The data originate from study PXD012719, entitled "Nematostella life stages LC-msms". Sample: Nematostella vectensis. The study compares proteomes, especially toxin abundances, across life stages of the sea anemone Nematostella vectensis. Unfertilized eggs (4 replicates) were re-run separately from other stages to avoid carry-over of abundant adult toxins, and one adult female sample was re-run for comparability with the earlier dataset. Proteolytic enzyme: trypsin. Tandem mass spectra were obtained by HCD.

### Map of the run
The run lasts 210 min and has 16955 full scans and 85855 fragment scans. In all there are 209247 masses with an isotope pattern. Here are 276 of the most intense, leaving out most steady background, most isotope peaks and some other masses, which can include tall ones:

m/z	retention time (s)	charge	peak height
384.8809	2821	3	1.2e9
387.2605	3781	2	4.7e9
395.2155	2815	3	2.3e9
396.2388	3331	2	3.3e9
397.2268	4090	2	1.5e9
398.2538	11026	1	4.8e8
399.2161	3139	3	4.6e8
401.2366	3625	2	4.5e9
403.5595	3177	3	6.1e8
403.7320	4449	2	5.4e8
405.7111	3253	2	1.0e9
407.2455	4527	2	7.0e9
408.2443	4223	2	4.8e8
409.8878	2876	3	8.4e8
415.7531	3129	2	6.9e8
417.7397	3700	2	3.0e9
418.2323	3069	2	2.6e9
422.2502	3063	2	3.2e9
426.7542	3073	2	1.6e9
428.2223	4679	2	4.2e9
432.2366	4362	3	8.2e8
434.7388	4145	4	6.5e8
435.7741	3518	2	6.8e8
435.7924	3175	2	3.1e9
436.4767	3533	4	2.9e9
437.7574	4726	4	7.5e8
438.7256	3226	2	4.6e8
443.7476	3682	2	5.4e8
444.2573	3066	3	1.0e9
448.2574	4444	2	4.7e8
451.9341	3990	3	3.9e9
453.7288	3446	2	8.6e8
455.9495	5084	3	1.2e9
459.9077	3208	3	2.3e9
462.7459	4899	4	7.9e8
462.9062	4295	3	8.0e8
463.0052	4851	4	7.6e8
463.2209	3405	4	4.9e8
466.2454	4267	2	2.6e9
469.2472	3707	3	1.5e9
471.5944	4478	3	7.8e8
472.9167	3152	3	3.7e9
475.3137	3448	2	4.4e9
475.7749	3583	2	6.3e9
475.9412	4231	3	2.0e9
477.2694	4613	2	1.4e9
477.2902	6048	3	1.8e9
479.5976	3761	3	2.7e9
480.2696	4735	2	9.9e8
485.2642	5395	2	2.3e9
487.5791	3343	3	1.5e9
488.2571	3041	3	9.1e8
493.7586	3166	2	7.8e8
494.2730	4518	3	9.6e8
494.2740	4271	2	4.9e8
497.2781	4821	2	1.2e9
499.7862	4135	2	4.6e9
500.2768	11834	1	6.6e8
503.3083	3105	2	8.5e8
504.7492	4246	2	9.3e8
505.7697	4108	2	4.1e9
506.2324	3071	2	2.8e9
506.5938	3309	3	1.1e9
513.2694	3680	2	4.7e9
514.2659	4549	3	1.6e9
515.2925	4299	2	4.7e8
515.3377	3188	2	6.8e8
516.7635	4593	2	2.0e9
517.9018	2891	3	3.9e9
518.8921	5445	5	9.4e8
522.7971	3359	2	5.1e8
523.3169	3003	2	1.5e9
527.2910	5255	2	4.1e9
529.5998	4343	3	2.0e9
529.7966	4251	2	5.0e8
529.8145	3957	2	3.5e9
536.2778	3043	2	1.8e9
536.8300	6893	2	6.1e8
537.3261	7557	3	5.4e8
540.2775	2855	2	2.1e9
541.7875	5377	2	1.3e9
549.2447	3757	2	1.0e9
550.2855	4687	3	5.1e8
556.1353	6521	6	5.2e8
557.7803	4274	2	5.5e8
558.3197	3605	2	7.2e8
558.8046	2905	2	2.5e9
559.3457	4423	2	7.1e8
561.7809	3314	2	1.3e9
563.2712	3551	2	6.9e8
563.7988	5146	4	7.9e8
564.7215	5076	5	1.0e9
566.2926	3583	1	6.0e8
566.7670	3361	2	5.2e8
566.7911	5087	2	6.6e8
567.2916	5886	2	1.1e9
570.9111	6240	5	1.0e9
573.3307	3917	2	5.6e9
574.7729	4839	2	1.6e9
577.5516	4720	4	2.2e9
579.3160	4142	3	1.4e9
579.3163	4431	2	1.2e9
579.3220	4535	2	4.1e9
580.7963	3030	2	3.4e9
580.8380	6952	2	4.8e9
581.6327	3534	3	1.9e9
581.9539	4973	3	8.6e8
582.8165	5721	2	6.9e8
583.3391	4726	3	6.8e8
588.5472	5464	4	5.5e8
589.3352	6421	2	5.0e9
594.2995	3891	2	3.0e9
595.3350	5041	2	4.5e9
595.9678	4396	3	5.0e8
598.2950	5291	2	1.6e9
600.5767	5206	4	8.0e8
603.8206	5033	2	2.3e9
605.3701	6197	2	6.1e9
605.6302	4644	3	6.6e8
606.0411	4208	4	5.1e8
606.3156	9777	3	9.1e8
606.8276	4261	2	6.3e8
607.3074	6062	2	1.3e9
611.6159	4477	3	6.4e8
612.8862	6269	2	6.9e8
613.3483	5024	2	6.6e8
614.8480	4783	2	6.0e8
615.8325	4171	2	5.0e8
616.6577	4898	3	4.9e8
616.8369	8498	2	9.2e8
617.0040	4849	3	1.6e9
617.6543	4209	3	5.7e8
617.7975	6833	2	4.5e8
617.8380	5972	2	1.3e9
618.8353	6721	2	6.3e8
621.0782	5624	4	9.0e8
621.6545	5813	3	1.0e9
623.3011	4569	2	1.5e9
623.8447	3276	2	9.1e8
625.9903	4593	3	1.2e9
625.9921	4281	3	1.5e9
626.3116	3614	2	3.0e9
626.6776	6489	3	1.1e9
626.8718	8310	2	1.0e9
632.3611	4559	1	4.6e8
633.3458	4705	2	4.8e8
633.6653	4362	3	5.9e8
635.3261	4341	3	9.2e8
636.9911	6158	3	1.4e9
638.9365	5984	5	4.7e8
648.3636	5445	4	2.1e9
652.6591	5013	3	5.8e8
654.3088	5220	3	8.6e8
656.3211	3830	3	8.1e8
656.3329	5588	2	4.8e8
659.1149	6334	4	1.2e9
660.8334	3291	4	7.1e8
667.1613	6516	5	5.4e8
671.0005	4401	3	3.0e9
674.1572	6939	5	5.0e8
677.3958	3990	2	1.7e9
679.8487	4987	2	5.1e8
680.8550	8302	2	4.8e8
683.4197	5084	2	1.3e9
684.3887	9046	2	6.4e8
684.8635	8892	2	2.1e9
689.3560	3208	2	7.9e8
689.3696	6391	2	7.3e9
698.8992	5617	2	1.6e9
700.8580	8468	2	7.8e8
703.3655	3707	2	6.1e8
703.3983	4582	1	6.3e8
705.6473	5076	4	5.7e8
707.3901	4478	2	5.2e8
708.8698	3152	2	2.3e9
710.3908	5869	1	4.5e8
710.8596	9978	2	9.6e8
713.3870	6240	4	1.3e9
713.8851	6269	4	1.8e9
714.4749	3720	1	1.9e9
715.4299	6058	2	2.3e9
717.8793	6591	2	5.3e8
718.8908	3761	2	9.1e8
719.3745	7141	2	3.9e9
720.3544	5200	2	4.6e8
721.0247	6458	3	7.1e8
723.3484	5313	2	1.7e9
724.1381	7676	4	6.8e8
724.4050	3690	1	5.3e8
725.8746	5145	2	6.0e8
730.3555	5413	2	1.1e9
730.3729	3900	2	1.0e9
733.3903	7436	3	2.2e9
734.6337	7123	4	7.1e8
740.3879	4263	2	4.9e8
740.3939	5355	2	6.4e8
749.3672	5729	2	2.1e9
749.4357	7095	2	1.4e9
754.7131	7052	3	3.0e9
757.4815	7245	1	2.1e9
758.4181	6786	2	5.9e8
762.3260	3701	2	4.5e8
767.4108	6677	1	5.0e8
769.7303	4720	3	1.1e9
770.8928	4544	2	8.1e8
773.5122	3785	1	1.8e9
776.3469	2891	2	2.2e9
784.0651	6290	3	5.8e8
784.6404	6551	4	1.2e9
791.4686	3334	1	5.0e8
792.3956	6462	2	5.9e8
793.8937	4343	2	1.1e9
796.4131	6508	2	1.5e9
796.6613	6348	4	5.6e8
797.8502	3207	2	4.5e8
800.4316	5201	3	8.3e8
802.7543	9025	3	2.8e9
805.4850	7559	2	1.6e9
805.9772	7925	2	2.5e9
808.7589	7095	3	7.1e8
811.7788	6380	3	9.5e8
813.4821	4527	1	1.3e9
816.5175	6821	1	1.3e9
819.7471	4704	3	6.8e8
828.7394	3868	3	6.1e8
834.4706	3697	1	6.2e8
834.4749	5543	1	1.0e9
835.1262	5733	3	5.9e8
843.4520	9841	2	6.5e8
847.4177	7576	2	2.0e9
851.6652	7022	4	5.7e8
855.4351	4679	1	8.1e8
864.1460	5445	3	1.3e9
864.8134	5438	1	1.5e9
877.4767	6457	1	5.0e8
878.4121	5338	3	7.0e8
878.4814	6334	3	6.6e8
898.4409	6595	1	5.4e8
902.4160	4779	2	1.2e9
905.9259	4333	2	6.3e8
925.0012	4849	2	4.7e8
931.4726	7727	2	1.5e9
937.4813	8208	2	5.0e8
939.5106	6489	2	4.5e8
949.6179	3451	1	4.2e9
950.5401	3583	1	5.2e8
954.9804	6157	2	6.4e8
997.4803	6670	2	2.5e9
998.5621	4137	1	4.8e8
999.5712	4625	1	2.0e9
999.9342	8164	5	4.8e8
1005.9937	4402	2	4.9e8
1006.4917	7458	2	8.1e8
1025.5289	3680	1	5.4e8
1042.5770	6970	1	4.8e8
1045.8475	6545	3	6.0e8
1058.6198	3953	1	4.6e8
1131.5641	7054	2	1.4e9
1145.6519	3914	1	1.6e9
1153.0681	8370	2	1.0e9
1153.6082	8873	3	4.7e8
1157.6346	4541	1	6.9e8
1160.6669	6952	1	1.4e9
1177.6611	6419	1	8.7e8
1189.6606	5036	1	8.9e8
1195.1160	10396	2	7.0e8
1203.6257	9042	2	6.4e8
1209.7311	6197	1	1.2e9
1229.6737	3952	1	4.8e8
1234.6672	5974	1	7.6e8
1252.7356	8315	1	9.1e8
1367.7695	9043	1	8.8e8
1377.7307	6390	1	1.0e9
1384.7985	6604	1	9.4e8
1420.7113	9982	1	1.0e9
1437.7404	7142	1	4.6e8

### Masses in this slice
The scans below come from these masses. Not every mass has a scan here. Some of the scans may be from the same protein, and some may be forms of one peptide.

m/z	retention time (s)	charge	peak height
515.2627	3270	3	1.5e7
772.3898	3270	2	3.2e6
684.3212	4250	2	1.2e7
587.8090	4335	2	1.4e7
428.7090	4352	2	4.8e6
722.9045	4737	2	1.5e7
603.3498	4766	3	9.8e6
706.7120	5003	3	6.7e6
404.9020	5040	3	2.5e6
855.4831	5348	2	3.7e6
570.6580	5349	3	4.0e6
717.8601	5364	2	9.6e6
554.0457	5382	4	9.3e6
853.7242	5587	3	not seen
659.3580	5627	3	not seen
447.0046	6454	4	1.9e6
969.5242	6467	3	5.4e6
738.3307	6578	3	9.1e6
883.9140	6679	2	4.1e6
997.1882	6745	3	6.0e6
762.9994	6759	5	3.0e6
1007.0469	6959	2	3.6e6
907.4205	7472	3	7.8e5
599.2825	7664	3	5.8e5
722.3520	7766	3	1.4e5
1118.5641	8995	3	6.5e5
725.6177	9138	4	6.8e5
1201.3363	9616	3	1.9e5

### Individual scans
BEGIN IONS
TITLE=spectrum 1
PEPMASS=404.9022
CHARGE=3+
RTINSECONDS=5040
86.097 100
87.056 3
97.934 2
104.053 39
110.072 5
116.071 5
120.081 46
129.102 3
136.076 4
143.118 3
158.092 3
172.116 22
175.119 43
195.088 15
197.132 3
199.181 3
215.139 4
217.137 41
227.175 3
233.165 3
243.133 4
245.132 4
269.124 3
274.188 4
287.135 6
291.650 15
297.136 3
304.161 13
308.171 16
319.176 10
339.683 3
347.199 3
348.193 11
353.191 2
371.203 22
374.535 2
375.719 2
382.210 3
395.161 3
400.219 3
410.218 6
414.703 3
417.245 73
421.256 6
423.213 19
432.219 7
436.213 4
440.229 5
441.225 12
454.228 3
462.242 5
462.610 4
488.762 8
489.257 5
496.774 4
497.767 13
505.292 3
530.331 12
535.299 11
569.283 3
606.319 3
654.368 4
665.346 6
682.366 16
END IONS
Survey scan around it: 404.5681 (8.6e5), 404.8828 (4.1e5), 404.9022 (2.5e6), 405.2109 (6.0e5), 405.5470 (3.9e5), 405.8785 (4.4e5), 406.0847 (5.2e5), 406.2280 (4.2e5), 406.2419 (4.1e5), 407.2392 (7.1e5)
Fragment annotation: 86.10 -> imm. L/I, 417.25 -> y3, 120.08 -> imm. F, 175.12 -> y1, 308.17 -> b3, 682.37 -> b6, 195.09 -> b2, 304.16 -> y2, 530.33 -> y4, 535.30 -> b5, 421.26 -> b4, 665.35 -> b6-NH3, 287.14 -> y2-NH3, 110.07 -> imm. H, 243.13 -> IE internal, 654.37 -> a6, 215.14 -> IE-CO internal, 158.09 -> y1-NH3, 87.06 -> imm. N, 227.18 -> LL internal, 199.18 -> LL-CO internal, 400.22 -> y3-NH3
Best candidate: GHLLNFIIER via the M+1 peak (prob. 99%)
From: cystathionine beta-synthase (NEMVEDRAFT_v1g165248, A7S1D2)

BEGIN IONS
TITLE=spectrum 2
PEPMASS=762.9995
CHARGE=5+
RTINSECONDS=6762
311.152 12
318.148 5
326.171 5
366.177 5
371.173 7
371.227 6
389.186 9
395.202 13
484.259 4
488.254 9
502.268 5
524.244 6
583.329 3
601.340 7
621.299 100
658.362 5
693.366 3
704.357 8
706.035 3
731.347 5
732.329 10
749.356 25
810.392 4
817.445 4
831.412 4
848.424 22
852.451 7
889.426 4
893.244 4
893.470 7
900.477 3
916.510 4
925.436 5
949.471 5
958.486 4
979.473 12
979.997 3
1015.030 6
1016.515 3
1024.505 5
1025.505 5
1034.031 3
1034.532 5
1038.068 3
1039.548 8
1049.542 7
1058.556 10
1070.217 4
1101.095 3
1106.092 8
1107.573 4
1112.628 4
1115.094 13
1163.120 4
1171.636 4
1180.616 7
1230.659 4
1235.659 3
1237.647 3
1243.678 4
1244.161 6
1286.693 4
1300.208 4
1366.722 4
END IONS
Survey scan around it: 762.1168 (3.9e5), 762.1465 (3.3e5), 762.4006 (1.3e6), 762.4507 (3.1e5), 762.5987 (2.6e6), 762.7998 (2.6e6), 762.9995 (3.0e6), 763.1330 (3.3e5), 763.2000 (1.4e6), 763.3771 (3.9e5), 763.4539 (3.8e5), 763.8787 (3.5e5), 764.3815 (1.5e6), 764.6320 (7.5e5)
Fragment annotation: 621.30 -> y5, 749.36 -> y6, 848.42 -> y7, 395.20 -> y3, 979.47 -> y8, 311.15 -> y5++, 732.33 -> y6-NH3, 488.25 -> b5, 389.19 -> b4, 704.36 -> y12++, 371.17 -> b4-H2O, 601.34 -> b6, 371.23 -> SAVL internal, 524.24 -> y4, 318.15 -> b3, 366.18 -> y6-H2O++, 731.35 -> y6-H2O, 326.17 -> N[+0.9840]IP internal, 1070.22 -> y29+++, 831.41 -> y7-NH3, 583.33 -> b6-H2O
Best candidate: MVSAVLPGGYHYLHVGKPGLN[+0.9840]IPLDSLMVQPEYGR via the M+2 peak (prob. 45%) or MVSAVLPGGYHYLHVGKPGLNIPLDSLMVQPEYGR via the M+3 peak (prob. 45%)
From: Cilia- and flagella-associated protein 61 N-terminal domain-containing protein (NEMVEDRAFT_v1g245069, A7SG85)

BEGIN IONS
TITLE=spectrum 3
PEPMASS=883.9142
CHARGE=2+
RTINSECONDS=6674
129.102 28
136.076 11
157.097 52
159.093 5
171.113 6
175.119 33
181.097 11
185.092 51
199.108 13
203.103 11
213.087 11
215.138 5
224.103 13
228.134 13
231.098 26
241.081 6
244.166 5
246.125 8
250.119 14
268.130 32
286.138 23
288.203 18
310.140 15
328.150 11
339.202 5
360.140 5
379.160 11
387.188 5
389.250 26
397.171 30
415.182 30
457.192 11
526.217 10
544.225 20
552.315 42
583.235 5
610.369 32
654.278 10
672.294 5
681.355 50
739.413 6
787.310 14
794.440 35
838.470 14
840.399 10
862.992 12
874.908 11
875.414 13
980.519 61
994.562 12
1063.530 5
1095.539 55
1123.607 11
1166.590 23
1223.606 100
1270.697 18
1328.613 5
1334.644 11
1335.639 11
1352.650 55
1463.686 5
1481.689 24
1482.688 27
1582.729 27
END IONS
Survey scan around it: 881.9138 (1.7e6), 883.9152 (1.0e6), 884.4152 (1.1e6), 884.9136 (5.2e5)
Fragment annotation: 1223.61 -> y10, 980.52 -> y7, 1095.54 -> y8, 1352.65 -> y11, 157.10 -> a2, 185.09 -> b2, 681.36 -> y5, 552.32 -> y4, 794.44 -> y6, 175.12 -> y1, 268.13 -> b3-H2O, 397.17 -> b4-H2O, 415.18 -> b4, 1482.69 -> y12 isotope, 1582.73 -> y13, 231.10 -> TE internal, 389.25 -> y3, 1481.69 -> y12, 286.14 -> b3, 1166.59 -> y9, 544.23 -> b5, 288.20 -> y2, 310.14 -> PTE-H2O internal, 787.31 -> b8, 199.11 -> PT internal, 875.41 -> p-H2O++ isotope, 1335.64 -> y11-H2O isotope, 1334.64 -> y11-H2O, 213.09 -> TE-H2O internal, 328.15 -> PTE internal, 203.10 -> TE-CO internal, 874.91 -> p-H2O++, 457.19 -> PTEE internal, 181.10 -> PT-H2O internal, 136.08 -> imm. Y, 840.40 -> y14++, 526.22 -> b5-H2O, 654.28 -> b7-H2O, 171.11 -> PT-CO internal, 159.09 -> imm. W, 1463.69 -> y12-H2O, 387.19 -> a4, 583.24 -> b6-H2O, 360.14 -> TEE internal, 215.14 -> TL internal
Best candidate: SPTEEGADWIEYTLR (prob. 99%)
From: Glucuronosyltransferase (NEMVEDRAFT_v1g111143, A7SAP9)

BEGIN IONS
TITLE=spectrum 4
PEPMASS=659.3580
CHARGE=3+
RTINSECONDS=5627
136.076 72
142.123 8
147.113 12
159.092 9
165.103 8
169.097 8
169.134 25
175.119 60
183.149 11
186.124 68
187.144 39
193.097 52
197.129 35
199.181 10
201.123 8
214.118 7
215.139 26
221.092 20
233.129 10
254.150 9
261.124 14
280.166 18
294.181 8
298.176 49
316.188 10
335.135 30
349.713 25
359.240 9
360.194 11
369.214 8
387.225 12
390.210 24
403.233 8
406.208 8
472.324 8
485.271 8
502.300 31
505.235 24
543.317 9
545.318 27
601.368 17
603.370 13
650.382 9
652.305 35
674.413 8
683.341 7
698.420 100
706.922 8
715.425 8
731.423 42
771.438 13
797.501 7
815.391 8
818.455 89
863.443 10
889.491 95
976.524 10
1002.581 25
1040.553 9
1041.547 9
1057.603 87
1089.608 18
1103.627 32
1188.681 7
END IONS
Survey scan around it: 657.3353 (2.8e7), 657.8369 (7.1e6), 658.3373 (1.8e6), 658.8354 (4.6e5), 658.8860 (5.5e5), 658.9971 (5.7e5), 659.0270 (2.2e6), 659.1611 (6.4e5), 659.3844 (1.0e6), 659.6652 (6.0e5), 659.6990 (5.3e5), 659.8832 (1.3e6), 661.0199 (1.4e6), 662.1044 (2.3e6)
Fragment annotation: 698.42 -> y6, 1057.60 -> y9, 136.08 -> imm. Y, 175.12 -> y1, 193.10 -> a2, 502.30 -> y4, 335.14 -> b3, 349.71 -> y6++, 221.09 -> b2, 601.37 -> y5, 771.44 -> y14++, 360.19 -> PYV internal, 485.27 -> y4-NH3, 403.23 -> y3, 706.92 -> y13++
Best candidate: GYNVEGIGKPYVPVVLDR via the M+1 peak (prob. 98%)
From: cystathionine beta-synthase (NEMVEDRAFT_v1g165248, A7S1D2)

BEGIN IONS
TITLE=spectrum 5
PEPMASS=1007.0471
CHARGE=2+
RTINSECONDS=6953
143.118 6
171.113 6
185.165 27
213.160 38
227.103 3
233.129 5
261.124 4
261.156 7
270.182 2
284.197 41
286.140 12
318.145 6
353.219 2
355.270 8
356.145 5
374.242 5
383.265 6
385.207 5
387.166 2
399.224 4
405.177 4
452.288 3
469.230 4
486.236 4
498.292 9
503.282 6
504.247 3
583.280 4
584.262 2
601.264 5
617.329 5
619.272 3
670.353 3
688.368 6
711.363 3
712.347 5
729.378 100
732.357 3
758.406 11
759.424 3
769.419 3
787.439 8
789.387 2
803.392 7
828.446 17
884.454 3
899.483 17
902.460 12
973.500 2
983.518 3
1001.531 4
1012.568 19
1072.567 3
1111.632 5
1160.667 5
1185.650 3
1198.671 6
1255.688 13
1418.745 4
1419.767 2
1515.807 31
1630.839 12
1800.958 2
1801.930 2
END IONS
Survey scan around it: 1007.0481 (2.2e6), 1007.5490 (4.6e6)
Fragment annotation: 729.38 -> y6, 284.20 -> b3, 213.16 -> b2, 1515.81 -> y14, 185.17 -> a2, 1012.57 -> y9, 828.45 -> y7, 899.48 -> y8, 1255.69 -> y12, 1630.84 -> y15, 286.14 -> AVD internal, 902.46 -> b9, 758.41 -> b7, 498.29 -> b5, 355.27 -> a4, 261.16 -> y2, 143.12 -> VA-CO internal, 318.15 -> PYG internal, 503.28 -> y4, 383.27 -> b4, 1198.67 -> y11, 171.11 -> VA internal, 374.24 -> y3, 1111.63 -> y10, 356.15 -> PEE internal, 617.33 -> PYGSVL internal, 712.35 -> y6-NH3, 385.21 -> VAVD internal, 233.13 -> PY-CO internal, 1001.53 -> b10, 261.12 -> PY internal, 1418.75 -> y13, 469.23 -> PEEL internal, 405.18 -> PYGS internal, 1185.65 -> b12, 504.25 -> PYGSV internal, 884.45 -> b9-H2O, 711.36 -> y6-H2O, 227.10 -> PE internal, 983.52 -> b10-H2O, 270.18 -> VAV internal
Best candidate: IVAVDPYGSVLAVPEELNK (prob. 99%)
From: cystathionine beta-synthase (NEMVEDRAFT_v1g165248, A7S1D2)

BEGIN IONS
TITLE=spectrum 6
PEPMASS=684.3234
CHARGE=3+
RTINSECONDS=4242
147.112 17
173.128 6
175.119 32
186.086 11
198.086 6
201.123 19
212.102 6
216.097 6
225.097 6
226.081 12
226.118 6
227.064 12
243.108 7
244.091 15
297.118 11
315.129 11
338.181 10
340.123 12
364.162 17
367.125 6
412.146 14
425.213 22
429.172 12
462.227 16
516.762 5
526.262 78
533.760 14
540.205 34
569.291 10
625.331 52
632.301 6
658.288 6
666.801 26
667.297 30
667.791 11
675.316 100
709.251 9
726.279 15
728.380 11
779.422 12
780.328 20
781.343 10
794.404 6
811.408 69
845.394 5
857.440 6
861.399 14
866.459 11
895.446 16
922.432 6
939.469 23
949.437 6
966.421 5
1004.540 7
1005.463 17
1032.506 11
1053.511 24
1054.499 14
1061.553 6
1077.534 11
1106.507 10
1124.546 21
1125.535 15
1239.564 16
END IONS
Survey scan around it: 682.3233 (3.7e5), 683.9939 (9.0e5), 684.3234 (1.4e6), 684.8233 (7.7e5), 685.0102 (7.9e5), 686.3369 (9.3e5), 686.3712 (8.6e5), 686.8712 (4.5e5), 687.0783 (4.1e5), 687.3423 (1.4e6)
Fragment annotation: 175.12 -> y1, 1005.46 -> y10, 462.23 -> y4, 861.40 -> y8, 1106.51 -> y11, 338.18 -> y6++, 569.29 -> b5, 226.12 -> b2-H2O, 845.39 -> b7
Best candidate: DKEPVFEVTGSGENVESAR via the M+1 peak (prob. 85%)
From: K Homology domain-containing protein (NEMVEDRAFT_v1g3243, A7SV60)

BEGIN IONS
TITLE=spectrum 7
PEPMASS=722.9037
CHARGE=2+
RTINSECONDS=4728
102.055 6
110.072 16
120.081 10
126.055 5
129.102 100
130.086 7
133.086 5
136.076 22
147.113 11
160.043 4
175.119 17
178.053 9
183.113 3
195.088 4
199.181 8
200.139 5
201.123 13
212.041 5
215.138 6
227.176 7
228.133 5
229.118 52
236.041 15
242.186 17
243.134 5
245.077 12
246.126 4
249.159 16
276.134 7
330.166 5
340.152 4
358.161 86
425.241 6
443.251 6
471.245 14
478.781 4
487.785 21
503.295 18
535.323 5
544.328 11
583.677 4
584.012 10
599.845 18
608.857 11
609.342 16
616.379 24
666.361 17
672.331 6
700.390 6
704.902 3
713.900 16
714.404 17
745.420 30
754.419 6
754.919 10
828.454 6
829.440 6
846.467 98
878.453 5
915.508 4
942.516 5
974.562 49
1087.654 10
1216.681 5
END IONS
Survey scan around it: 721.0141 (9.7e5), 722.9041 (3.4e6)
Fragment annotation: 846.47 -> y7, 358.16 -> b3, 229.12 -> b2, 974.56 -> y8, 745.42 -> y6, 616.38 -> y5, 487.79 -> y8++, 503.30 -> y4, 599.85 -> y10-H2O++, 175.12 -> y1, 714.40 -> p-H2O++ isotope, 666.36 -> y11++, 242.19 -> LK internal, 713.90 -> p-H2O++, 471.25 -> b4, 201.12 -> a2, 245.08 -> DE internal, 544.33 -> y9++, 1087.65 -> y9, 828.45 -> y7-H2O, 215.14 -> EL-CO internal, 700.39 -> b6, 102.06 -> imm. E, 443.25 -> a4, 535.32 -> y9-H2O++, 1216.68 -> y10, 330.17 -> a3, 243.13 -> EL internal, 942.52 -> b8, 340.15 -> b3-H2O, 478.78 -> y8-H2O++
Best candidate: LDELKTELSQLR (prob. 99%)
From: Large ribosomal subunit protein uL29 (NEMVEDRAFT_v1g246818, A7SQT2)

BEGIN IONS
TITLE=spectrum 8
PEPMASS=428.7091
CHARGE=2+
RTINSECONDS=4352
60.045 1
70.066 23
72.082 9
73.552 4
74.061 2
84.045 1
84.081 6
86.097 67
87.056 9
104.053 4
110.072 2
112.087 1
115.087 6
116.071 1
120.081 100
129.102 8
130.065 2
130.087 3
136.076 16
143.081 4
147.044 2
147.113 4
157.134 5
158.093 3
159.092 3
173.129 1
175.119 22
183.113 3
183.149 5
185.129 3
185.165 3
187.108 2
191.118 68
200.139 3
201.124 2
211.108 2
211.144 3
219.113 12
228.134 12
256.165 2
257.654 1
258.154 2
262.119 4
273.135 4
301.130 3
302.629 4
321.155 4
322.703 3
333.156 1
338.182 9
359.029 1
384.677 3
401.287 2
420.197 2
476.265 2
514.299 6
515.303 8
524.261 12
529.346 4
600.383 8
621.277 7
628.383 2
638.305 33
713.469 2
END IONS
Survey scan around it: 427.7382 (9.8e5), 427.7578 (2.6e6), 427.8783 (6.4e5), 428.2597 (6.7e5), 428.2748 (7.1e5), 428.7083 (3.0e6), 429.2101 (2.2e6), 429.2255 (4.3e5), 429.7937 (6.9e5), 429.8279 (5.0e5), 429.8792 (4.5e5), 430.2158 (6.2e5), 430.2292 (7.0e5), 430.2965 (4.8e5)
Fragment annotation: 120.08 -> imm. F, 191.12 -> a2, 638.31 -> y5, 219.11 -> b2, 524.26 -> y4, 87.06 -> imm. N, 72.08 -> imm. V, 129.10 -> y1-H2O, 621.28 -> y5-NH3, 84.08 -> imm. K-NH3, 147.11 -> y1, 104.05 -> imm. M, 130.09 -> y1-NH3, 420.20 -> p-NH3++, 333.16 -> b3
Best candidate: FANMVM[+15.9949]K (prob. 40%) or FANM[+15.9949]VMK (prob. 25%)
From: Cytochrome P450 (NEMVEDRAFT_v1g175140, A7SWV9), if the peptide is right

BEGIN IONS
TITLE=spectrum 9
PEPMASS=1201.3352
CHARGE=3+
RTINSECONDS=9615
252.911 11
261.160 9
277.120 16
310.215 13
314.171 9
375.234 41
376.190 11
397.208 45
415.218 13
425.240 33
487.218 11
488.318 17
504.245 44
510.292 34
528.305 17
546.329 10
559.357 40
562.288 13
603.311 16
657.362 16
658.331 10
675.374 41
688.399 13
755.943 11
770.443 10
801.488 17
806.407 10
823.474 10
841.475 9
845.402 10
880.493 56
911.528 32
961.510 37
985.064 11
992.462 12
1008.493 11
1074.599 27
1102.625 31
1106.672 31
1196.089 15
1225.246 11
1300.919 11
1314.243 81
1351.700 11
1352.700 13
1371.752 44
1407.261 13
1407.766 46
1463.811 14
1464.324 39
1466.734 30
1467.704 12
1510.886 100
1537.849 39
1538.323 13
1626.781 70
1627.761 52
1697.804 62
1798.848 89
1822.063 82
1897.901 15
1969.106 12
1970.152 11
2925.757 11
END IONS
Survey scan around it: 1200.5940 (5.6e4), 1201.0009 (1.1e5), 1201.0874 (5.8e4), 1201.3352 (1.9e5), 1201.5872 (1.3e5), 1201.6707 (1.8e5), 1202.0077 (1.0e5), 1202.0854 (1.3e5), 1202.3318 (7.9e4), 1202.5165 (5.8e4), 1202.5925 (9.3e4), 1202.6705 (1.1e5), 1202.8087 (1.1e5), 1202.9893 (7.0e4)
Fragment annotation: 1510.89 -> y14, 1822.06 -> y17, 1314.24 -> y24++, 880.49 -> y8, 1407.77 -> y26++ isotope, 397.21 -> b4-H2O, 1371.75 -> y25++, 675.37 -> b6, 1464.32 -> y27++ isotope, 510.29 -> b5-H2O, 425.24 -> DPVL internal, 911.53 -> y17++, 1106.67 -> y10, 528.31 -> b5, 657.36 -> b6-H2O, 1463.81 -> y27++, 415.22 -> b4, 1407.26 -> y26++, 310.22 -> PVL internal, 1969.11 -> y18, 985.06 -> y18++, 755.94 -> y14++, 823.47 -> y7, 770.44 -> b7-H2O, 314.17 -> b3, 841.48 -> b8-H2O, 261.16 -> LF internal
Best candidate: AEITLFLADPVLDYAFPTLPGHILIGPVNIQPR via the M+1 peak (prob. 90%)
From: Glucuronosyltransferase (NEMVEDRAFT_v1g111143, A7SAP9)

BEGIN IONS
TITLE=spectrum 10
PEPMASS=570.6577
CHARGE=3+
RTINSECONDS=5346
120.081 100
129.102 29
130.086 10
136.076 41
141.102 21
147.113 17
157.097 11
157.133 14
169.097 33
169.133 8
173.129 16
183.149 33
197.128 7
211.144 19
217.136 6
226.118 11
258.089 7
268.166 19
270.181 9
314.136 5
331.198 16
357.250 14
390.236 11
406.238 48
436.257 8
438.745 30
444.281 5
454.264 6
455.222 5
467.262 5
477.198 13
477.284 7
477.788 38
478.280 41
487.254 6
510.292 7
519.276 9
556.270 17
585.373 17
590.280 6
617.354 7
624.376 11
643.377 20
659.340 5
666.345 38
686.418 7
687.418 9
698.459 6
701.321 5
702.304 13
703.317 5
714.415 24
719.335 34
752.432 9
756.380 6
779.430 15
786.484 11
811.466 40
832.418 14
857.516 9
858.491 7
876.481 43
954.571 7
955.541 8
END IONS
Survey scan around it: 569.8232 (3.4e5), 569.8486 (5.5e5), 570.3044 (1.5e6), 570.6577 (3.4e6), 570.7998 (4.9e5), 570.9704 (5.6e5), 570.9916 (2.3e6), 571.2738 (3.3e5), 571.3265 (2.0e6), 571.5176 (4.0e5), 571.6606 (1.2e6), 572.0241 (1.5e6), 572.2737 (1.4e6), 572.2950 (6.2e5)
Fragment annotation: 120.08 -> imm. F, 406.24 -> y8++, 811.47 -> y8, 129.10 -> y1-H2O, 714.42 -> y7, 643.38 -> y6, 268.17 -> PVA internal, 147.11 -> y1, 357.25 -> y3, 226.12 -> PAG internal, 624.38 -> b7, 130.09 -> y1-NH3, 752.43 -> b9, 169.13 -> a2, 436.26 -> b5-H2O, 197.13 -> b2, 454.26 -> b5, 455.22 -> PAGQT internal
Best candidate: VPVASVAAGFPAGQTPLK (prob. 99%)
From: Deoxyribose-phosphate aldolase (NEMVEDRAFT_v1g235129, A7S9A2)
Probable second peptide in the scan: KNPSEYLPLFETAAK, charge 3, m/z 569.97; its peaks: 390.24 -> y4, 519.28 -> y5, 556.27 -> b5, 666.35 -> y6, 719.34 -> b6, 779.43 -> y7, 832.42 -> b7, 876.48 -> y8

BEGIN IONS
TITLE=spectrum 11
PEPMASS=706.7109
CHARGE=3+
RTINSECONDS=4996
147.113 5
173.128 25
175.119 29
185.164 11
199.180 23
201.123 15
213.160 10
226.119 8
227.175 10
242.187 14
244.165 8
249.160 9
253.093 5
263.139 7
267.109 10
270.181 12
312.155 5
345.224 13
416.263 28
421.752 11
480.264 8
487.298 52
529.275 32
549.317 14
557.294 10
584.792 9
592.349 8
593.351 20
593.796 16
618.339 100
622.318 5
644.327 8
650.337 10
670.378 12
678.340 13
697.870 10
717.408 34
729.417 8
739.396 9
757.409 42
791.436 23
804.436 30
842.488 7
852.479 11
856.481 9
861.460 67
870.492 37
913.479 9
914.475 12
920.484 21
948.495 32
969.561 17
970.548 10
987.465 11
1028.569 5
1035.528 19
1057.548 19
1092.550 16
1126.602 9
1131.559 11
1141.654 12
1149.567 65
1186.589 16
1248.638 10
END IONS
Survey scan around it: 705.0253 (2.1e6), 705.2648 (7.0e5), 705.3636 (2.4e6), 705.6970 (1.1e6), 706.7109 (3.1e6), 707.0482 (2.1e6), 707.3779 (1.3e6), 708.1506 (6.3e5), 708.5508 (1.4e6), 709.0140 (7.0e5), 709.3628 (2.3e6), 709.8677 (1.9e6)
Fragment annotation: 618.34 -> y6, 861.46 -> y9, 1149.57 -> y13, 487.30 -> y5, 757.41 -> b7, 870.49 -> b8, 717.41 -> y7, 948.50 -> y10, 804.44 -> y8, 175.12 -> y1, 416.26 -> y4, 173.13 -> a2, 199.18 -> LL-CO internal, 1035.53 -> y11, 969.56 -> b9, 1092.55 -> y12, 201.12 -> b2, 345.22 -> y3, 270.18 -> LVG internal, 185.16 -> LV-CO internal, 1131.56 -> y13-H2O, 852.48 -> b8-H2O, 227.18 -> LL internal, 213.16 -> LV internal, 1248.64 -> y14, 739.40 -> b7-H2O, 644.33 -> b6, 729.42 -> a7
Best candidate: LSKEEGLLVGGSSGSVMAAAVR (prob. 99%)
From: cystathionine beta-synthase (NEMVEDRAFT_v1g165248, A7S1D2)

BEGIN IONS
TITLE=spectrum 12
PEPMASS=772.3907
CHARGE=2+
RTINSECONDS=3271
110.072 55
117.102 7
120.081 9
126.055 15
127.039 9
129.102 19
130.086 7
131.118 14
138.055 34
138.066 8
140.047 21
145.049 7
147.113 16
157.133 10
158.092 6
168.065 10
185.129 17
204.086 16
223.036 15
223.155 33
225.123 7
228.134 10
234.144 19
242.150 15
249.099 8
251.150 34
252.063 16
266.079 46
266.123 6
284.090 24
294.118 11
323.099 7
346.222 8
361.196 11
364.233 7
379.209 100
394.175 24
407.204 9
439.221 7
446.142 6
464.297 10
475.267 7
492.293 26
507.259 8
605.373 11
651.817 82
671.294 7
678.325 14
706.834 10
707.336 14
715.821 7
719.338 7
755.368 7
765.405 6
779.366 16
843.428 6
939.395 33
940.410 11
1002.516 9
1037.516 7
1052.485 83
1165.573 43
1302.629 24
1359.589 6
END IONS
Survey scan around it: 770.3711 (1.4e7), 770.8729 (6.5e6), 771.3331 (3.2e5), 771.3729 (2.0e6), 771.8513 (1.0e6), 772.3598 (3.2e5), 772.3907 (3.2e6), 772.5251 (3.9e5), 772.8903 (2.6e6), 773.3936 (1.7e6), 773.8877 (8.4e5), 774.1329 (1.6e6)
Fragment annotation: 379.21 -> b3, 1052.49 -> y9, 651.82 -> y11++, 110.07 -> imm. H, 1165.57 -> y10, 251.15 -> HI internal, 223.16 -> HI-CO internal, 939.40 -> y8, 492.29 -> b4, 1302.63 -> y11, 394.18 -> y3, 129.10 -> y1-H2O, 234.14 -> y2, 779.37 -> y7, 147.11 -> y1, 242.15 -> b2, 678.33 -> y6, 707.34 -> y12-NH3++, 361.20 -> b3-H2O, 605.37 -> b5, 228.13 -> NL internal, 464.30 -> a4, 507.26 -> y4, 130.09 -> y1-NH3, 364.23 -> HIL internal, 475.27 -> b4-NH3, 225.12 -> b2-NH3, 1037.52 -> b9, 765.41 -> b6, 266.12 -> QH internal
Best candidate: IQHILC[+57.0215]TGNLC[+57.0215]SK (prob. 99%)
From: Vacuolar protein sorting-associated protein 29 (NEMVEDRAFT_v1g182326, A7RV73)

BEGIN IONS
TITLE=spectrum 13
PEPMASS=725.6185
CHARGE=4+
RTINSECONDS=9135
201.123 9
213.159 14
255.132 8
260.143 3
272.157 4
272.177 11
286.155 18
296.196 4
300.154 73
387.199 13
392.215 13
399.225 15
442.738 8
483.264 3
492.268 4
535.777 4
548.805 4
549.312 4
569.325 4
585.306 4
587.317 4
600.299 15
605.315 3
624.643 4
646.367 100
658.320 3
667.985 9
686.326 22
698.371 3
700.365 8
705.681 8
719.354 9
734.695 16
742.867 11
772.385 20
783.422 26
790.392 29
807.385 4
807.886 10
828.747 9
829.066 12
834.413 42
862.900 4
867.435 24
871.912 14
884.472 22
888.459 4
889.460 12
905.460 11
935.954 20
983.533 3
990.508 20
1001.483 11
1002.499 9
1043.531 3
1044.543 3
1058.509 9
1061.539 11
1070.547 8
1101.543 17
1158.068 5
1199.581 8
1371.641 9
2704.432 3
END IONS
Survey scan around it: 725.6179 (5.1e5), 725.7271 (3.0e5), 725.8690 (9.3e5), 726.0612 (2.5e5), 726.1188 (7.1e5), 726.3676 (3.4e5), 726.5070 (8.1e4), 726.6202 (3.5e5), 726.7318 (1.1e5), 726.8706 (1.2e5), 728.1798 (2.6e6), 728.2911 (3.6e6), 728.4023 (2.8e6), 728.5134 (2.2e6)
Fragment annotation: 646.37 -> y5, 300.15 -> b3, 834.41 -> y20+++, 783.42 -> y6, 867.44 -> y21+++, 884.47 -> y7, 686.33 -> y11++, 772.39 -> y19+++, 935.95 -> y15++, 286.16 -> VW internal, 1101.54 -> y18++, 734.70 -> y18+++, 399.23 -> b4, 600.30 -> y9++, 871.91 -> y14++, 213.16 -> LV internal, 387.20 -> WLS internal, 392.22 -> y6++, 1001.48 -> y16++, 742.87 -> y12++, 201.12 -> LS internal, 667.99 -> y16+++, 1371.64 -> y11, 442.74 -> y7++, 1070.55 -> y8, 705.68 -> y17+++, 1199.58 -> y9, 1158.07 -> y19++, 807.39 -> y13++, 585.31 -> b5, 549.31 -> y4, 535.78 -> y8++, 862.90 -> y14-H2O++, 272.16 -> a3, 260.14 -> MK internal
Best candidate: DALVWLSLMKEELGDEWTHPNLFR (prob. 99%)
From: Deoxyribose-phosphate aldolase (NEMVEDRAFT_v1g235129, A7S9A2)

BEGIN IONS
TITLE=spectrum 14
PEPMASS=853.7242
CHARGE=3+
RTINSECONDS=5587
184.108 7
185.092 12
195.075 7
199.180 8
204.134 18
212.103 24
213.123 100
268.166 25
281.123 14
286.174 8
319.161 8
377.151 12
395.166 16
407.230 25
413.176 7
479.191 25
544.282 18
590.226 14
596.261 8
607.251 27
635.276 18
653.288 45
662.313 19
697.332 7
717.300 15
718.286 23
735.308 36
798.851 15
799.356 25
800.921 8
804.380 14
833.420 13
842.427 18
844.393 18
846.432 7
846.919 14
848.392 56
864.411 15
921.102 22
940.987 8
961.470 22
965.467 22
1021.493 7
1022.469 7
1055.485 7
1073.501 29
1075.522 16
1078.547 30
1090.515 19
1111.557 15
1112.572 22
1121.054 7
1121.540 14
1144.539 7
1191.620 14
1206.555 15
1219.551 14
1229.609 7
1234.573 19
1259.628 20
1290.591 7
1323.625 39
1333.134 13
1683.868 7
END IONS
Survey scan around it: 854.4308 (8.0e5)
Fragment annotation: 848.39 -> y7, 735.31 -> y6, 1073.50 -> y9-NH3, 607.25 -> y5, 479.19 -> y4, 799.36 -> b15++ isotope, 212.10 -> b2, 718.29 -> y6-NH3, 961.47 -> y8, 1090.52 -> y9, 204.13 -> y2, 395.17 -> b4-H2O, 717.30 -> y6-H2O, 798.85 -> b15++, 281.12 -> b3-H2O, 590.23 -> y5-NH3, 1219.55 -> y10, 319.16 -> y3, 697.33 -> PLAHYD internal, 1290.59 -> y11, 413.18 -> b4, 184.11 -> a2, 195.08 -> b2-NH3
Best candidate: NPSNPLAHYDGTAEEILQQC[+57.0215]DGK via the M+2 peak (prob. 99%)
From: cystathionine beta-synthase (NEMVEDRAFT_v1g165248, A7S1D2)

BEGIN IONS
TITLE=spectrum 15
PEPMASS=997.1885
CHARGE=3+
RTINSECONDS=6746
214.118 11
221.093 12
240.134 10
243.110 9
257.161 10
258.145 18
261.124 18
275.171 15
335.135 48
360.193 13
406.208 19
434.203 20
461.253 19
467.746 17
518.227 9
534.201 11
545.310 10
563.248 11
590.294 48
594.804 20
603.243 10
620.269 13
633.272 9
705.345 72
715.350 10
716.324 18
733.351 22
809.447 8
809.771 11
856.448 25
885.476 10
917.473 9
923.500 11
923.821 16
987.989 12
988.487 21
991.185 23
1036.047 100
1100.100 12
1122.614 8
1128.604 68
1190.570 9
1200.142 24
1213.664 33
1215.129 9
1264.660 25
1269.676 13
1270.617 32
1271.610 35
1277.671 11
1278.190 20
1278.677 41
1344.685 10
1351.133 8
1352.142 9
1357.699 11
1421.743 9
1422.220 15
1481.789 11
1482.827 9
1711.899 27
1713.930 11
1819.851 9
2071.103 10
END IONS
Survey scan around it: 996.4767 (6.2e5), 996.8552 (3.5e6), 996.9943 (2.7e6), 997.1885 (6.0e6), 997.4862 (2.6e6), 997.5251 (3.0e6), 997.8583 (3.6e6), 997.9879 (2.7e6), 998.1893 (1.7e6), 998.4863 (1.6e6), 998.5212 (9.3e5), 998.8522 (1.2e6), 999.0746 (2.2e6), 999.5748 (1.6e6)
Fragment annotation: 1036.05 -> y17++, 1128.60 -> y19++, 335.14 -> b3, 590.29 -> y4, 1278.68 -> b12 isotope, 1213.66 -> y21++, 1711.90 -> y14, 856.45 -> y14++, 1264.66 -> b23++, 1200.14 -> b22++, 991.19 -> p-NH3+++, 733.35 -> b7, 594.80 -> y9++, 434.20 -> b4, 1278.19 -> y22++, 461.25 -> y3, 406.21 -> a4, 261.12 -> PY internal, 716.32 -> b7-NH3, 258.15 -> y2-NH3, 275.17 -> y2, 360.19 -> PYV internal, 620.27 -> b6, 1269.68 -> y22-NH3++, 221.09 -> b2, 1100.10 -> y18++, 563.25 -> b5, 923.50 -> y24+++, 1357.70 -> b24++, 214.12 -> NV internal, 1277.67 -> b12, 885.48 -> y23+++, 603.24 -> b6-NH3, 715.35 -> b7-H2O, 257.16 -> y2-H2O, 2071.10 -> y17, 1421.74 -> b25++, 917.47 -> y7
Best candidate: GYNVEGIGKPYVPVVLDRDLVDEWQK via the M+1 peak (prob. 99%)
From: cystathionine beta-synthase (NEMVEDRAFT_v1g165248, A7S1D2)

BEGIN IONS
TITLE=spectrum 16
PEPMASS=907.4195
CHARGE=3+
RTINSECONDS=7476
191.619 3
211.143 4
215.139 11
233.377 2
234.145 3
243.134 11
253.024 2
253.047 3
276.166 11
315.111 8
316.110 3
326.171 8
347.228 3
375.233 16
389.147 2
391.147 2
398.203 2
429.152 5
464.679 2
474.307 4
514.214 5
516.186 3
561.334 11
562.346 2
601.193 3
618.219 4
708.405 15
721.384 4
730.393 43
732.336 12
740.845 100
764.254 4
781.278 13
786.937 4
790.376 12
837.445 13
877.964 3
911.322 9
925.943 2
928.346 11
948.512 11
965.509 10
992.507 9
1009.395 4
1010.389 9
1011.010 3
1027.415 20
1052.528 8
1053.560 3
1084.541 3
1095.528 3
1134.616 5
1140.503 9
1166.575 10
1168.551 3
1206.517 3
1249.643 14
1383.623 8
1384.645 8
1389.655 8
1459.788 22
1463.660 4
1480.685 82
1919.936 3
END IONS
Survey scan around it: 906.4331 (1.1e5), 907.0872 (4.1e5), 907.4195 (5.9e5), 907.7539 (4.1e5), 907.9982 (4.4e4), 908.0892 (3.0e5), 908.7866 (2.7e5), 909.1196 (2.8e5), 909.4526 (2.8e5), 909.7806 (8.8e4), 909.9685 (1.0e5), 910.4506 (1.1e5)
Fragment annotation: 1027.42 -> b8, 375.23 -> y3, 708.41 -> y6, 837.45 -> y7, 781.28 -> b6, 732.34 -> y13-H2O++, 561.33 -> y5, 276.17 -> y2, 928.35 -> b7, 965.51 -> y8, 1010.39 -> b8-NH3, 911.32 -> b7-NH3, 1140.50 -> b9, 1052.53 -> y9, 315.11 -> PGC[+57.0215] internal, 1463.66 -> y13-H2O, 764.25 -> b6-NH3, 618.22 -> b5, 1009.40 -> b8-H2O, 474.31 -> y4, 601.19 -> b5-NH3, 389.15 -> b3
Best candidate: C[+57.0215]LDNDYFVLVPGC[+57.0215]DSQEFSVVTR (prob. 99%)
From: cystathionine beta-synthase (NEMVEDRAFT_v1g165248, A7S1D2)

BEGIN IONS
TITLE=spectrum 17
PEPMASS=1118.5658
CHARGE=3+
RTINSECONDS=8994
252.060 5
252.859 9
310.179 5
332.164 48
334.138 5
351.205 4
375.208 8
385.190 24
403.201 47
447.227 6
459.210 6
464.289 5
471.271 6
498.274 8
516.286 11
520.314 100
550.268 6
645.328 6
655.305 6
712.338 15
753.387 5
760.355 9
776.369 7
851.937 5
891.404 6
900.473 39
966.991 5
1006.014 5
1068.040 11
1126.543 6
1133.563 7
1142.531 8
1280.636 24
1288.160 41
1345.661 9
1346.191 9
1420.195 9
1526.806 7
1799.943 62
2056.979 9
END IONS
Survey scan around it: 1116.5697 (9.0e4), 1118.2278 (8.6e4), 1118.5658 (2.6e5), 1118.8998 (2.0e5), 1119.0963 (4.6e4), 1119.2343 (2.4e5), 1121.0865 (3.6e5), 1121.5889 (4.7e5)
Fragment annotation: 520.31 -> y4, 1799.94 -> y16, 332.16 -> b3, 403.20 -> b4, 1288.16 -> y23++, 900.47 -> y16++, 385.19 -> b4-H2O, 516.29 -> b5, 1068.04 -> y19++, 1345.66 -> y24++, 498.27 -> b5-H2O, 375.21 -> a4, 447.23 -> ALFD internal, 645.33 -> PTLEGF internal, 334.14 -> EGF internal, 310.18 -> y2, 851.94 -> y15++, 351.21 -> PGPV internal
Best candidate: SMLALFDPTLEGFMPGPVSEEEDKLVPLYK via the M+1 peak (prob. 90%)
From: Cilia- and flagella-associated protein 61 N-terminal domain-containing protein (NEMVEDRAFT_v1g245069, A7SG85)

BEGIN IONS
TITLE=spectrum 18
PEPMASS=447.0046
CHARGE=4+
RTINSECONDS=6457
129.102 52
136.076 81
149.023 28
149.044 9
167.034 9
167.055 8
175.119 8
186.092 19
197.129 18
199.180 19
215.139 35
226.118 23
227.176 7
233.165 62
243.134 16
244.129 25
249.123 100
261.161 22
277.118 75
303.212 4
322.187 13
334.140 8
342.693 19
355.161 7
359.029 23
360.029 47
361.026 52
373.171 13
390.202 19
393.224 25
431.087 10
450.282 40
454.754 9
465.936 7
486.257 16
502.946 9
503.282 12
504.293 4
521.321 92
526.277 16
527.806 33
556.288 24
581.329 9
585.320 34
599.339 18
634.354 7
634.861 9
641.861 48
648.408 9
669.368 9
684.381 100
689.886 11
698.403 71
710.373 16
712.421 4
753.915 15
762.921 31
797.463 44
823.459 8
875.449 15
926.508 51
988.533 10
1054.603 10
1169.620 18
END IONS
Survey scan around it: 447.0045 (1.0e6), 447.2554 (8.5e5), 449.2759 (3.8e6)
Fragment annotation: 249.12 -> FE-CO internal, 684.38 -> y5, 521.32 -> y4, 136.08 -> imm. Y, 277.12 -> FE internal, 698.40 -> y11++, 233.17 -> a2, 129.10 -> y1-H2O, 926.51 -> y7, 641.86 -> y10++, 797.46 -> y6, 450.28 -> y3, 215.14 -> EL-CO internal, 585.32 -> y9++, 527.81 -> y8++, 762.92 -> y12++, 244.13 -> DK internal, 261.16 -> b2, 390.20 -> b3, 342.69 -> y5++, 199.18 -> LL-CO internal, 1169.62 -> y9, 486.26 -> b8-NH3++, 243.13 -> EL internal, 753.92 -> y12-H2O++, 373.17 -> DKE internal, 503.28 -> b4, 689.89 -> y11-NH3++, 1054.60 -> y8, 988.53 -> b8, 454.75 -> y7-H2O++, 465.94 -> y11+++, 355.16 -> DKE-H2O internal, 227.18 -> LL internal, 303.21 -> y2, 504.29 -> y4-NH3
Best candidate: LFELLDKEIYAFRK (prob. 99%)
From: Uncharacterized protein (NEMVEDRAFT_v1g226879, A7S667)

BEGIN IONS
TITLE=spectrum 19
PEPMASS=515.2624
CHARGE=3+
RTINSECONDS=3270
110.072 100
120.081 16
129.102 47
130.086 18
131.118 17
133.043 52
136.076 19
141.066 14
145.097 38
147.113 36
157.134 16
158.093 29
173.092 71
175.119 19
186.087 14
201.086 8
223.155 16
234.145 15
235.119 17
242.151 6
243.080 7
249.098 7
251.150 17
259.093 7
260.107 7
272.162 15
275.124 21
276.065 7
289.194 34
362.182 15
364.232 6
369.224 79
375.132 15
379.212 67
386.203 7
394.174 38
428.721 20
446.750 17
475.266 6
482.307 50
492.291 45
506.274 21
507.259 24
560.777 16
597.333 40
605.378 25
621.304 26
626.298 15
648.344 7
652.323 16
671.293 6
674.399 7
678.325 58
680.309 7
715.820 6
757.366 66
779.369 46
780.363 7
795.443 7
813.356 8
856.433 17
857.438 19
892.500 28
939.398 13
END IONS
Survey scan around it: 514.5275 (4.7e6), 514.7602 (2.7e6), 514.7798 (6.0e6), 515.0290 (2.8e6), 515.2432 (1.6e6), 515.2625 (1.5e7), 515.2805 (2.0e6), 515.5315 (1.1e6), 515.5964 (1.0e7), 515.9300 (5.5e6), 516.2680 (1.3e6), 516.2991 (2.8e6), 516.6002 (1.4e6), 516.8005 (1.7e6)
Same neutral mass as scan 12, in a different charge state and at about the same time. Shared peaks include scan 12's b5, y1, y2, y3, y4, y6, y7 and y8.
Fragment annotation: 110.07 -> imm. H, 379.21 -> b3, 678.33 -> y6, 133.04 -> imm. C(cam), 129.10 -> y1-H2O, 779.37 -> y7, 492.29 -> b4, 394.17 -> y3, 147.11 -> y1, 621.30 -> y5, 605.38 -> b5, 507.26 -> y4, 130.09 -> y1-NH3, 234.15 -> y2, 362.18 -> b3-NH3, 939.40 -> y8, 386.20 -> TGNL internal, 242.15 -> b2, 364.23 -> HIL internal, 475.27 -> b4-NH3
Best candidate: IQHILC[+57.0215]TGNLC[+57.0215]SK (prob. 99%)
From: Vacuolar protein sorting-associated protein 29 (NEMVEDRAFT_v1g182326, A7RV73)
Probable second peptide in the scan: TAVC[+57.0215]DIPPR, charge 2, m/z 514.76; its peaks: 173.09 -> b2, 175.12 -> y1, 272.16 -> b3, 369.22 -> y3, 482.31 -> y4, 597.33 -> y5, 757.37 -> y6, 856.43 -> y7

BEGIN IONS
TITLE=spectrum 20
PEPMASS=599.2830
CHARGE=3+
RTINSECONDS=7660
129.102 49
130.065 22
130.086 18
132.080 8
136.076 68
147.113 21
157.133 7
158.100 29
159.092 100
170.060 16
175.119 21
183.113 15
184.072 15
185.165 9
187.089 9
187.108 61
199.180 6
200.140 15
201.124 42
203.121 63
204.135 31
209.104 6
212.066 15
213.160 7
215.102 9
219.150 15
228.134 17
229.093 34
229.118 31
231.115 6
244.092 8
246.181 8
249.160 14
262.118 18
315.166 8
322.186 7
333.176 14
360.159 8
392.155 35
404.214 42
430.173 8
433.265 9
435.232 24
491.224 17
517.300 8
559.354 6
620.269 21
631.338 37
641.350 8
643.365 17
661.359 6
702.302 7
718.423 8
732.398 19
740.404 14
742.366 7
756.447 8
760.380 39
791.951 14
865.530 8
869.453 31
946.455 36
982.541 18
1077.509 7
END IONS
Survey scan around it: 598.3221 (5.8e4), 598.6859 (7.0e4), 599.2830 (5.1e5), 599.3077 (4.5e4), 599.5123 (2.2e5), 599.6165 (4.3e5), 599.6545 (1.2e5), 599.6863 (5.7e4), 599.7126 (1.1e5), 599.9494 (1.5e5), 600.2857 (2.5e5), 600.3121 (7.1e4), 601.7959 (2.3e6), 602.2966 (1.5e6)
Fragment annotation: 159.09 -> imm. W, 136.08 -> imm. Y, 203.12 -> VM-CO internal, 187.11 -> y2-NH3, 129.10 -> y1-H2O, 404.21 -> y4, 201.12 -> VE-CO internal, 760.38 -> y7, 631.34 -> y6, 946.46 -> y8, 392.16 -> b3, 229.09 -> b2, 229.12 -> VE internal, 204.14 -> y2, 147.11 -> y1, 620.27 -> b5, 130.09 -> y1-NH3, 228.13 -> NI internal, 491.22 -> b4, 212.07 -> b2-NH3, 200.14 -> NI-CO internal, 333.18 -> y3, 315.17 -> y3-H2O, 517.30 -> y5, 430.17 -> WEN internal, 244.09 -> EN internal, 360.16 -> EVM internal, 1077.51 -> y9, 742.37 -> y7-H2O, 702.30 -> b6-NH3, 231.12 -> VM internal
Best candidate: NNYVEVMWENIAEGK (prob. 99%)
From: Metalloendopeptidase (NEMVEDRAFT_v1g53249, A7T1P7)

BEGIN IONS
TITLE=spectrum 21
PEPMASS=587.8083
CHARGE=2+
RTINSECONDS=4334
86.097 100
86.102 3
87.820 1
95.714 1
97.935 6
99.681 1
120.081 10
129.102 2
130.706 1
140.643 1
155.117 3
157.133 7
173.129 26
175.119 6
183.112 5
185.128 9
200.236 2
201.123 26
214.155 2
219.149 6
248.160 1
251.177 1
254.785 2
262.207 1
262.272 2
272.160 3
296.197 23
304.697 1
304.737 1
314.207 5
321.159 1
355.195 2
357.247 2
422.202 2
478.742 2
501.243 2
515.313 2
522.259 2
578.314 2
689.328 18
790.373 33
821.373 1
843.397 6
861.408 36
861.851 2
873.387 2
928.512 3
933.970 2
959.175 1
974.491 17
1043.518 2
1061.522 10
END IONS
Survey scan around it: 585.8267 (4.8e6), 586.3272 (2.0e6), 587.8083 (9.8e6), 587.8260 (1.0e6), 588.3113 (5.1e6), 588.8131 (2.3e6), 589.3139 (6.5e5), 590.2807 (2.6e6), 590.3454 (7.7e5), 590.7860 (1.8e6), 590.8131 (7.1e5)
Fragment annotation: 86.10 -> imm. L/I, 861.41 -> y7, 790.37 -> y6, 173.13 -> a2, 201.12 -> b2, 296.20 -> b3-H2O, 689.33 -> y5, 974.49 -> y8, 1061.52 -> y9, 185.13 -> LA internal, 157.13 -> LA-CO internal, 843.40 -> y7-H2O, 175.12 -> y1, 314.21 -> b3, 183.11 -> b2-H2O, 272.16 -> SLA internal, 422.20 -> y7-H2O++, 478.74 -> y8-H2O++, 1043.52 -> y9-H2O, 522.26 -> y9-H2O++, 501.24 -> y3, 321.16 -> y2-NH3
Best candidate: LSLATTSYYR (prob. 99%)
From: Single-stranded DNA-binding protein, mitochondrial (NEMVEDRAFT_v1g211253, A7SEZ5)

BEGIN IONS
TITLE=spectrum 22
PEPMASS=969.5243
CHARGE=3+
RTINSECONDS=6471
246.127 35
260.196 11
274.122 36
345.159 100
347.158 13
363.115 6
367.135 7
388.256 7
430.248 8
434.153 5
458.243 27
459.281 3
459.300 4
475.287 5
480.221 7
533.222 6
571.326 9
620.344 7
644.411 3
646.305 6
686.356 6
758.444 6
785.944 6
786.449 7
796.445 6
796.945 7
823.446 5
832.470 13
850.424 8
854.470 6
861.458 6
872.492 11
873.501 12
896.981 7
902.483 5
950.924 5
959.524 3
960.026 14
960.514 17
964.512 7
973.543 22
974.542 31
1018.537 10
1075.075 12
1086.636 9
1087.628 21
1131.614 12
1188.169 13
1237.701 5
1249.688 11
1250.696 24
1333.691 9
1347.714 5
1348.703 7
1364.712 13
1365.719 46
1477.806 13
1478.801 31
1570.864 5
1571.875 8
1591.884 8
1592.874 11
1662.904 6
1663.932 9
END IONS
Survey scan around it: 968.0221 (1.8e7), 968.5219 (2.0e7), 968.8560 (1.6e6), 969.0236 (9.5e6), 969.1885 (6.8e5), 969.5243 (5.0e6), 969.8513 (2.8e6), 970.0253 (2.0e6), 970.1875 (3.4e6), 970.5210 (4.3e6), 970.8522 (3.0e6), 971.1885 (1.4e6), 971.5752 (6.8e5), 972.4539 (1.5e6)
Fragment annotation: 1571.88 -> y17 isotope, 480.22 -> b4, 786.45 -> y17++ isotope, 367.14 -> b3, 785.94 -> y17++, 475.29 -> y5, 1570.86 -> y17
Best candidate: DNHIKPGDTLIEPTSGNTGIALALASAVK via the M+3 peak (prob. 60%)
From: cystathionine beta-synthase (NEMVEDRAFT_v1g165248, A7S1D2), if the peptide is right

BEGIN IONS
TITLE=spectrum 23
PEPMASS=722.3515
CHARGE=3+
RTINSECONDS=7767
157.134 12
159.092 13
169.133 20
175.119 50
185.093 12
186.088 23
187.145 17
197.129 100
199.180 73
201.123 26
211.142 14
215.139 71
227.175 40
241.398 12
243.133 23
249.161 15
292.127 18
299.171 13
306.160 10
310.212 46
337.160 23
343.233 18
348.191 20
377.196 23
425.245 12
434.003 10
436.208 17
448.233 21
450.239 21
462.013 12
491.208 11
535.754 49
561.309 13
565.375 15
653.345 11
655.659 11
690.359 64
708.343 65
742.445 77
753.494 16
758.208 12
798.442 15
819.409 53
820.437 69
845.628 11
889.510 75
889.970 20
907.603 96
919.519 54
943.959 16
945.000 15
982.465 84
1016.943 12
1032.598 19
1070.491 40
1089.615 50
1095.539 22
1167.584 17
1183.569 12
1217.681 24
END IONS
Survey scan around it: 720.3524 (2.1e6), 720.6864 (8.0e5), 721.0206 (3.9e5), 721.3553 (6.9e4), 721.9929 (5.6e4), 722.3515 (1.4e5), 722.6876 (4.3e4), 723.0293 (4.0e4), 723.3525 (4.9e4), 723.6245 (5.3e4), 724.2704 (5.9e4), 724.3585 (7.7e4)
Fragment annotation: 982.47 -> y8, 708.34 -> b7, 690.36 -> y6, 819.41 -> y7, 175.12 -> y1, 535.75 -> b10++, 1070.49 -> b10, 377.20 -> y3, 337.16 -> b3, 1095.54 -> y9, 450.24 -> b4, 448.23 -> y4, 348.19 -> ALY internal, 436.21 -> b8++, 561.31 -> y5, 1183.57 -> b11, 306.16 -> y2
Best candidate: [+43.0058]-GHVLSGNYQALYEEIAAMR (prob. 85%)
From: Deoxyribose-phosphate aldolase (NEMVEDRAFT_v1g235129, A7S9A2)

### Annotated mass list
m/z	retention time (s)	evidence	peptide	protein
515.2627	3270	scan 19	IQHILC[+57.0215]TGNLC[+57.0215]SK	Vacuolar protein sorting-associated protein 29 (A7RV73)
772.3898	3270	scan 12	IQHILC[+57.0215]TGNLC[+57.0215]SK	Vacuolar protein sorting-associated protein 29 (A7RV73)
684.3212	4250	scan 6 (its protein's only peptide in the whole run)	DKEPVFEVTGSGENVESAR via the M+1 peak	K Homology domain-containing protein (A7SV60) (rests on one peptide)
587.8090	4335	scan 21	LSLATTSYYR	Single-stranded DNA-binding protein, mitochondrial (A7SEZ5)
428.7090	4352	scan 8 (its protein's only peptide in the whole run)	FANMVM[+15.9949]K (only a guess)	Cytochrome P450 (A7SWV9), if the peptide is right (rests on one peptide)
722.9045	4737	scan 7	LDELKTELSQLR	Large ribosomal subunit protein uL29 (A7SQT2)
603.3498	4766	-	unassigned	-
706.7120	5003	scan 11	LSKEEGLLVGGSSGSVMAAAVR	cystathionine beta-synthase (A7S1D2)
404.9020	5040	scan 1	GHLLNFIIER via the M+1 peak	cystathionine beta-synthase (A7S1D2)
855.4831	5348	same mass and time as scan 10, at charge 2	VPVASVAAGFPAGQTPLK	Deoxyribose-phosphate aldolase (A7S9A2)
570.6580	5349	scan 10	VPVASVAAGFPAGQTPLK	Deoxyribose-phosphate aldolase (A7S9A2)
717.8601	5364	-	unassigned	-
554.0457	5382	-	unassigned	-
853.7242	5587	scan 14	NPSNPLAHYDGTAEEILQQC[+57.0215]DGK via the M+2 peak	cystathionine beta-synthase (A7S1D2)
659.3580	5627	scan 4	GYNVEGIGKPYVPVVLDR via the M+1 peak	cystathionine beta-synthase (A7S1D2)
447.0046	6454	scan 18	LFELLDKEIYAFRK	Uncharacterized protein (A7S667)
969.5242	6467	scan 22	DNHIKPGDTLIEPTSGNTGIALALASAVK via the M+3 peak (uncertain)	cystathionine beta-synthase (A7S1D2), if the peptide is right
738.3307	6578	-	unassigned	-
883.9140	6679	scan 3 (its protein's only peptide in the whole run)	SPTEEGADWIEYTLR	Glucuronosyltransferase (A7SAP9) (rests on one peptide)
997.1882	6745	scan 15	GYNVEGIGKPYVPVVLDRDLVDEWQK via the M+1 peak	cystathionine beta-synthase (A7S1D2)
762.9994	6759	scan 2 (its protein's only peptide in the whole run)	MVSAVLPGGYHYLHVGKPGLN[+0.9840]IPLDSLMVQPEYGR via the M+2 peak (uncertain)	Cilia- and flagella-associated protein 61 N-terminal domain-containing protein (A7SG85) (rests on one peptide)
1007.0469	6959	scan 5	IVAVDPYGSVLAVPEELNK	cystathionine beta-synthase (A7S1D2)
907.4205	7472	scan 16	C[+57.0215]LDNDYFVLVPGC[+57.0215]DSQEFSVVTR	cystathionine beta-synthase (A7S1D2)
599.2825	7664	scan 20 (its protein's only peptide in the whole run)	NNYVEVMWENIAEGK	Metalloendopeptidase (A7T1P7) (rests on one peptide)
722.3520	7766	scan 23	[+43.0058]-GHVLSGNYQALYEEIAAMR	Deoxyribose-phosphate aldolase (A7S9A2)
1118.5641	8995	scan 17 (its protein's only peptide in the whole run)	SMLALFDPTLEGFMPGPVSEEEDKLVPLYK via the M+1 peak	Cilia- and flagella-associated protein 61 N-terminal domain-containing protein (A7SG85) (rests on one peptide)
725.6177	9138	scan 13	DALVWLSLMKEELGDEWTHPNLFR	Deoxyribose-phosphate aldolase (A7S9A2)
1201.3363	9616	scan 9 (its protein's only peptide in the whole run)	AEITLFLADPVLDYAFPTLPGHILIGPVNIQPR via the M+1 peak	Glucuronosyltransferase (A7SAP9) (rests on one peptide)

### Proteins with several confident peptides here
- Scans 1, 4, 5, 11, 14, 15 and 16: 7 peptides of cystathionine beta-synthase (NEMVEDRAFT_v1g165248, A7S1D2). These scans cover residues 212-234, 264-282, 289-314, 327-348 and 492-524 of its 530 residues. Scan 22 may belong here too.
- Scans 2 and 17: 2 peptides of Cilia- and flagella-associated protein 61 N-terminal domain-containing protein (NEMVEDRAFT_v1g245069, A7SG85). These scans cover residues 923-952 and 956-990 of its 1157 residues.
- Scans 3 and 9: 2 peptides of Glucuronosyltransferase (NEMVEDRAFT_v1g111143, A7SAP9). These scans cover residues 109-141 and 311-325 of its 385 residues.
- Scans 10, 13 and 23: 3 peptides of Deoxyribose-phosphate aldolase (NEMVEDRAFT_v1g235129, A7S9A2). These scans cover residues 123-140, 164-182 and 267-290 of its 321 residues.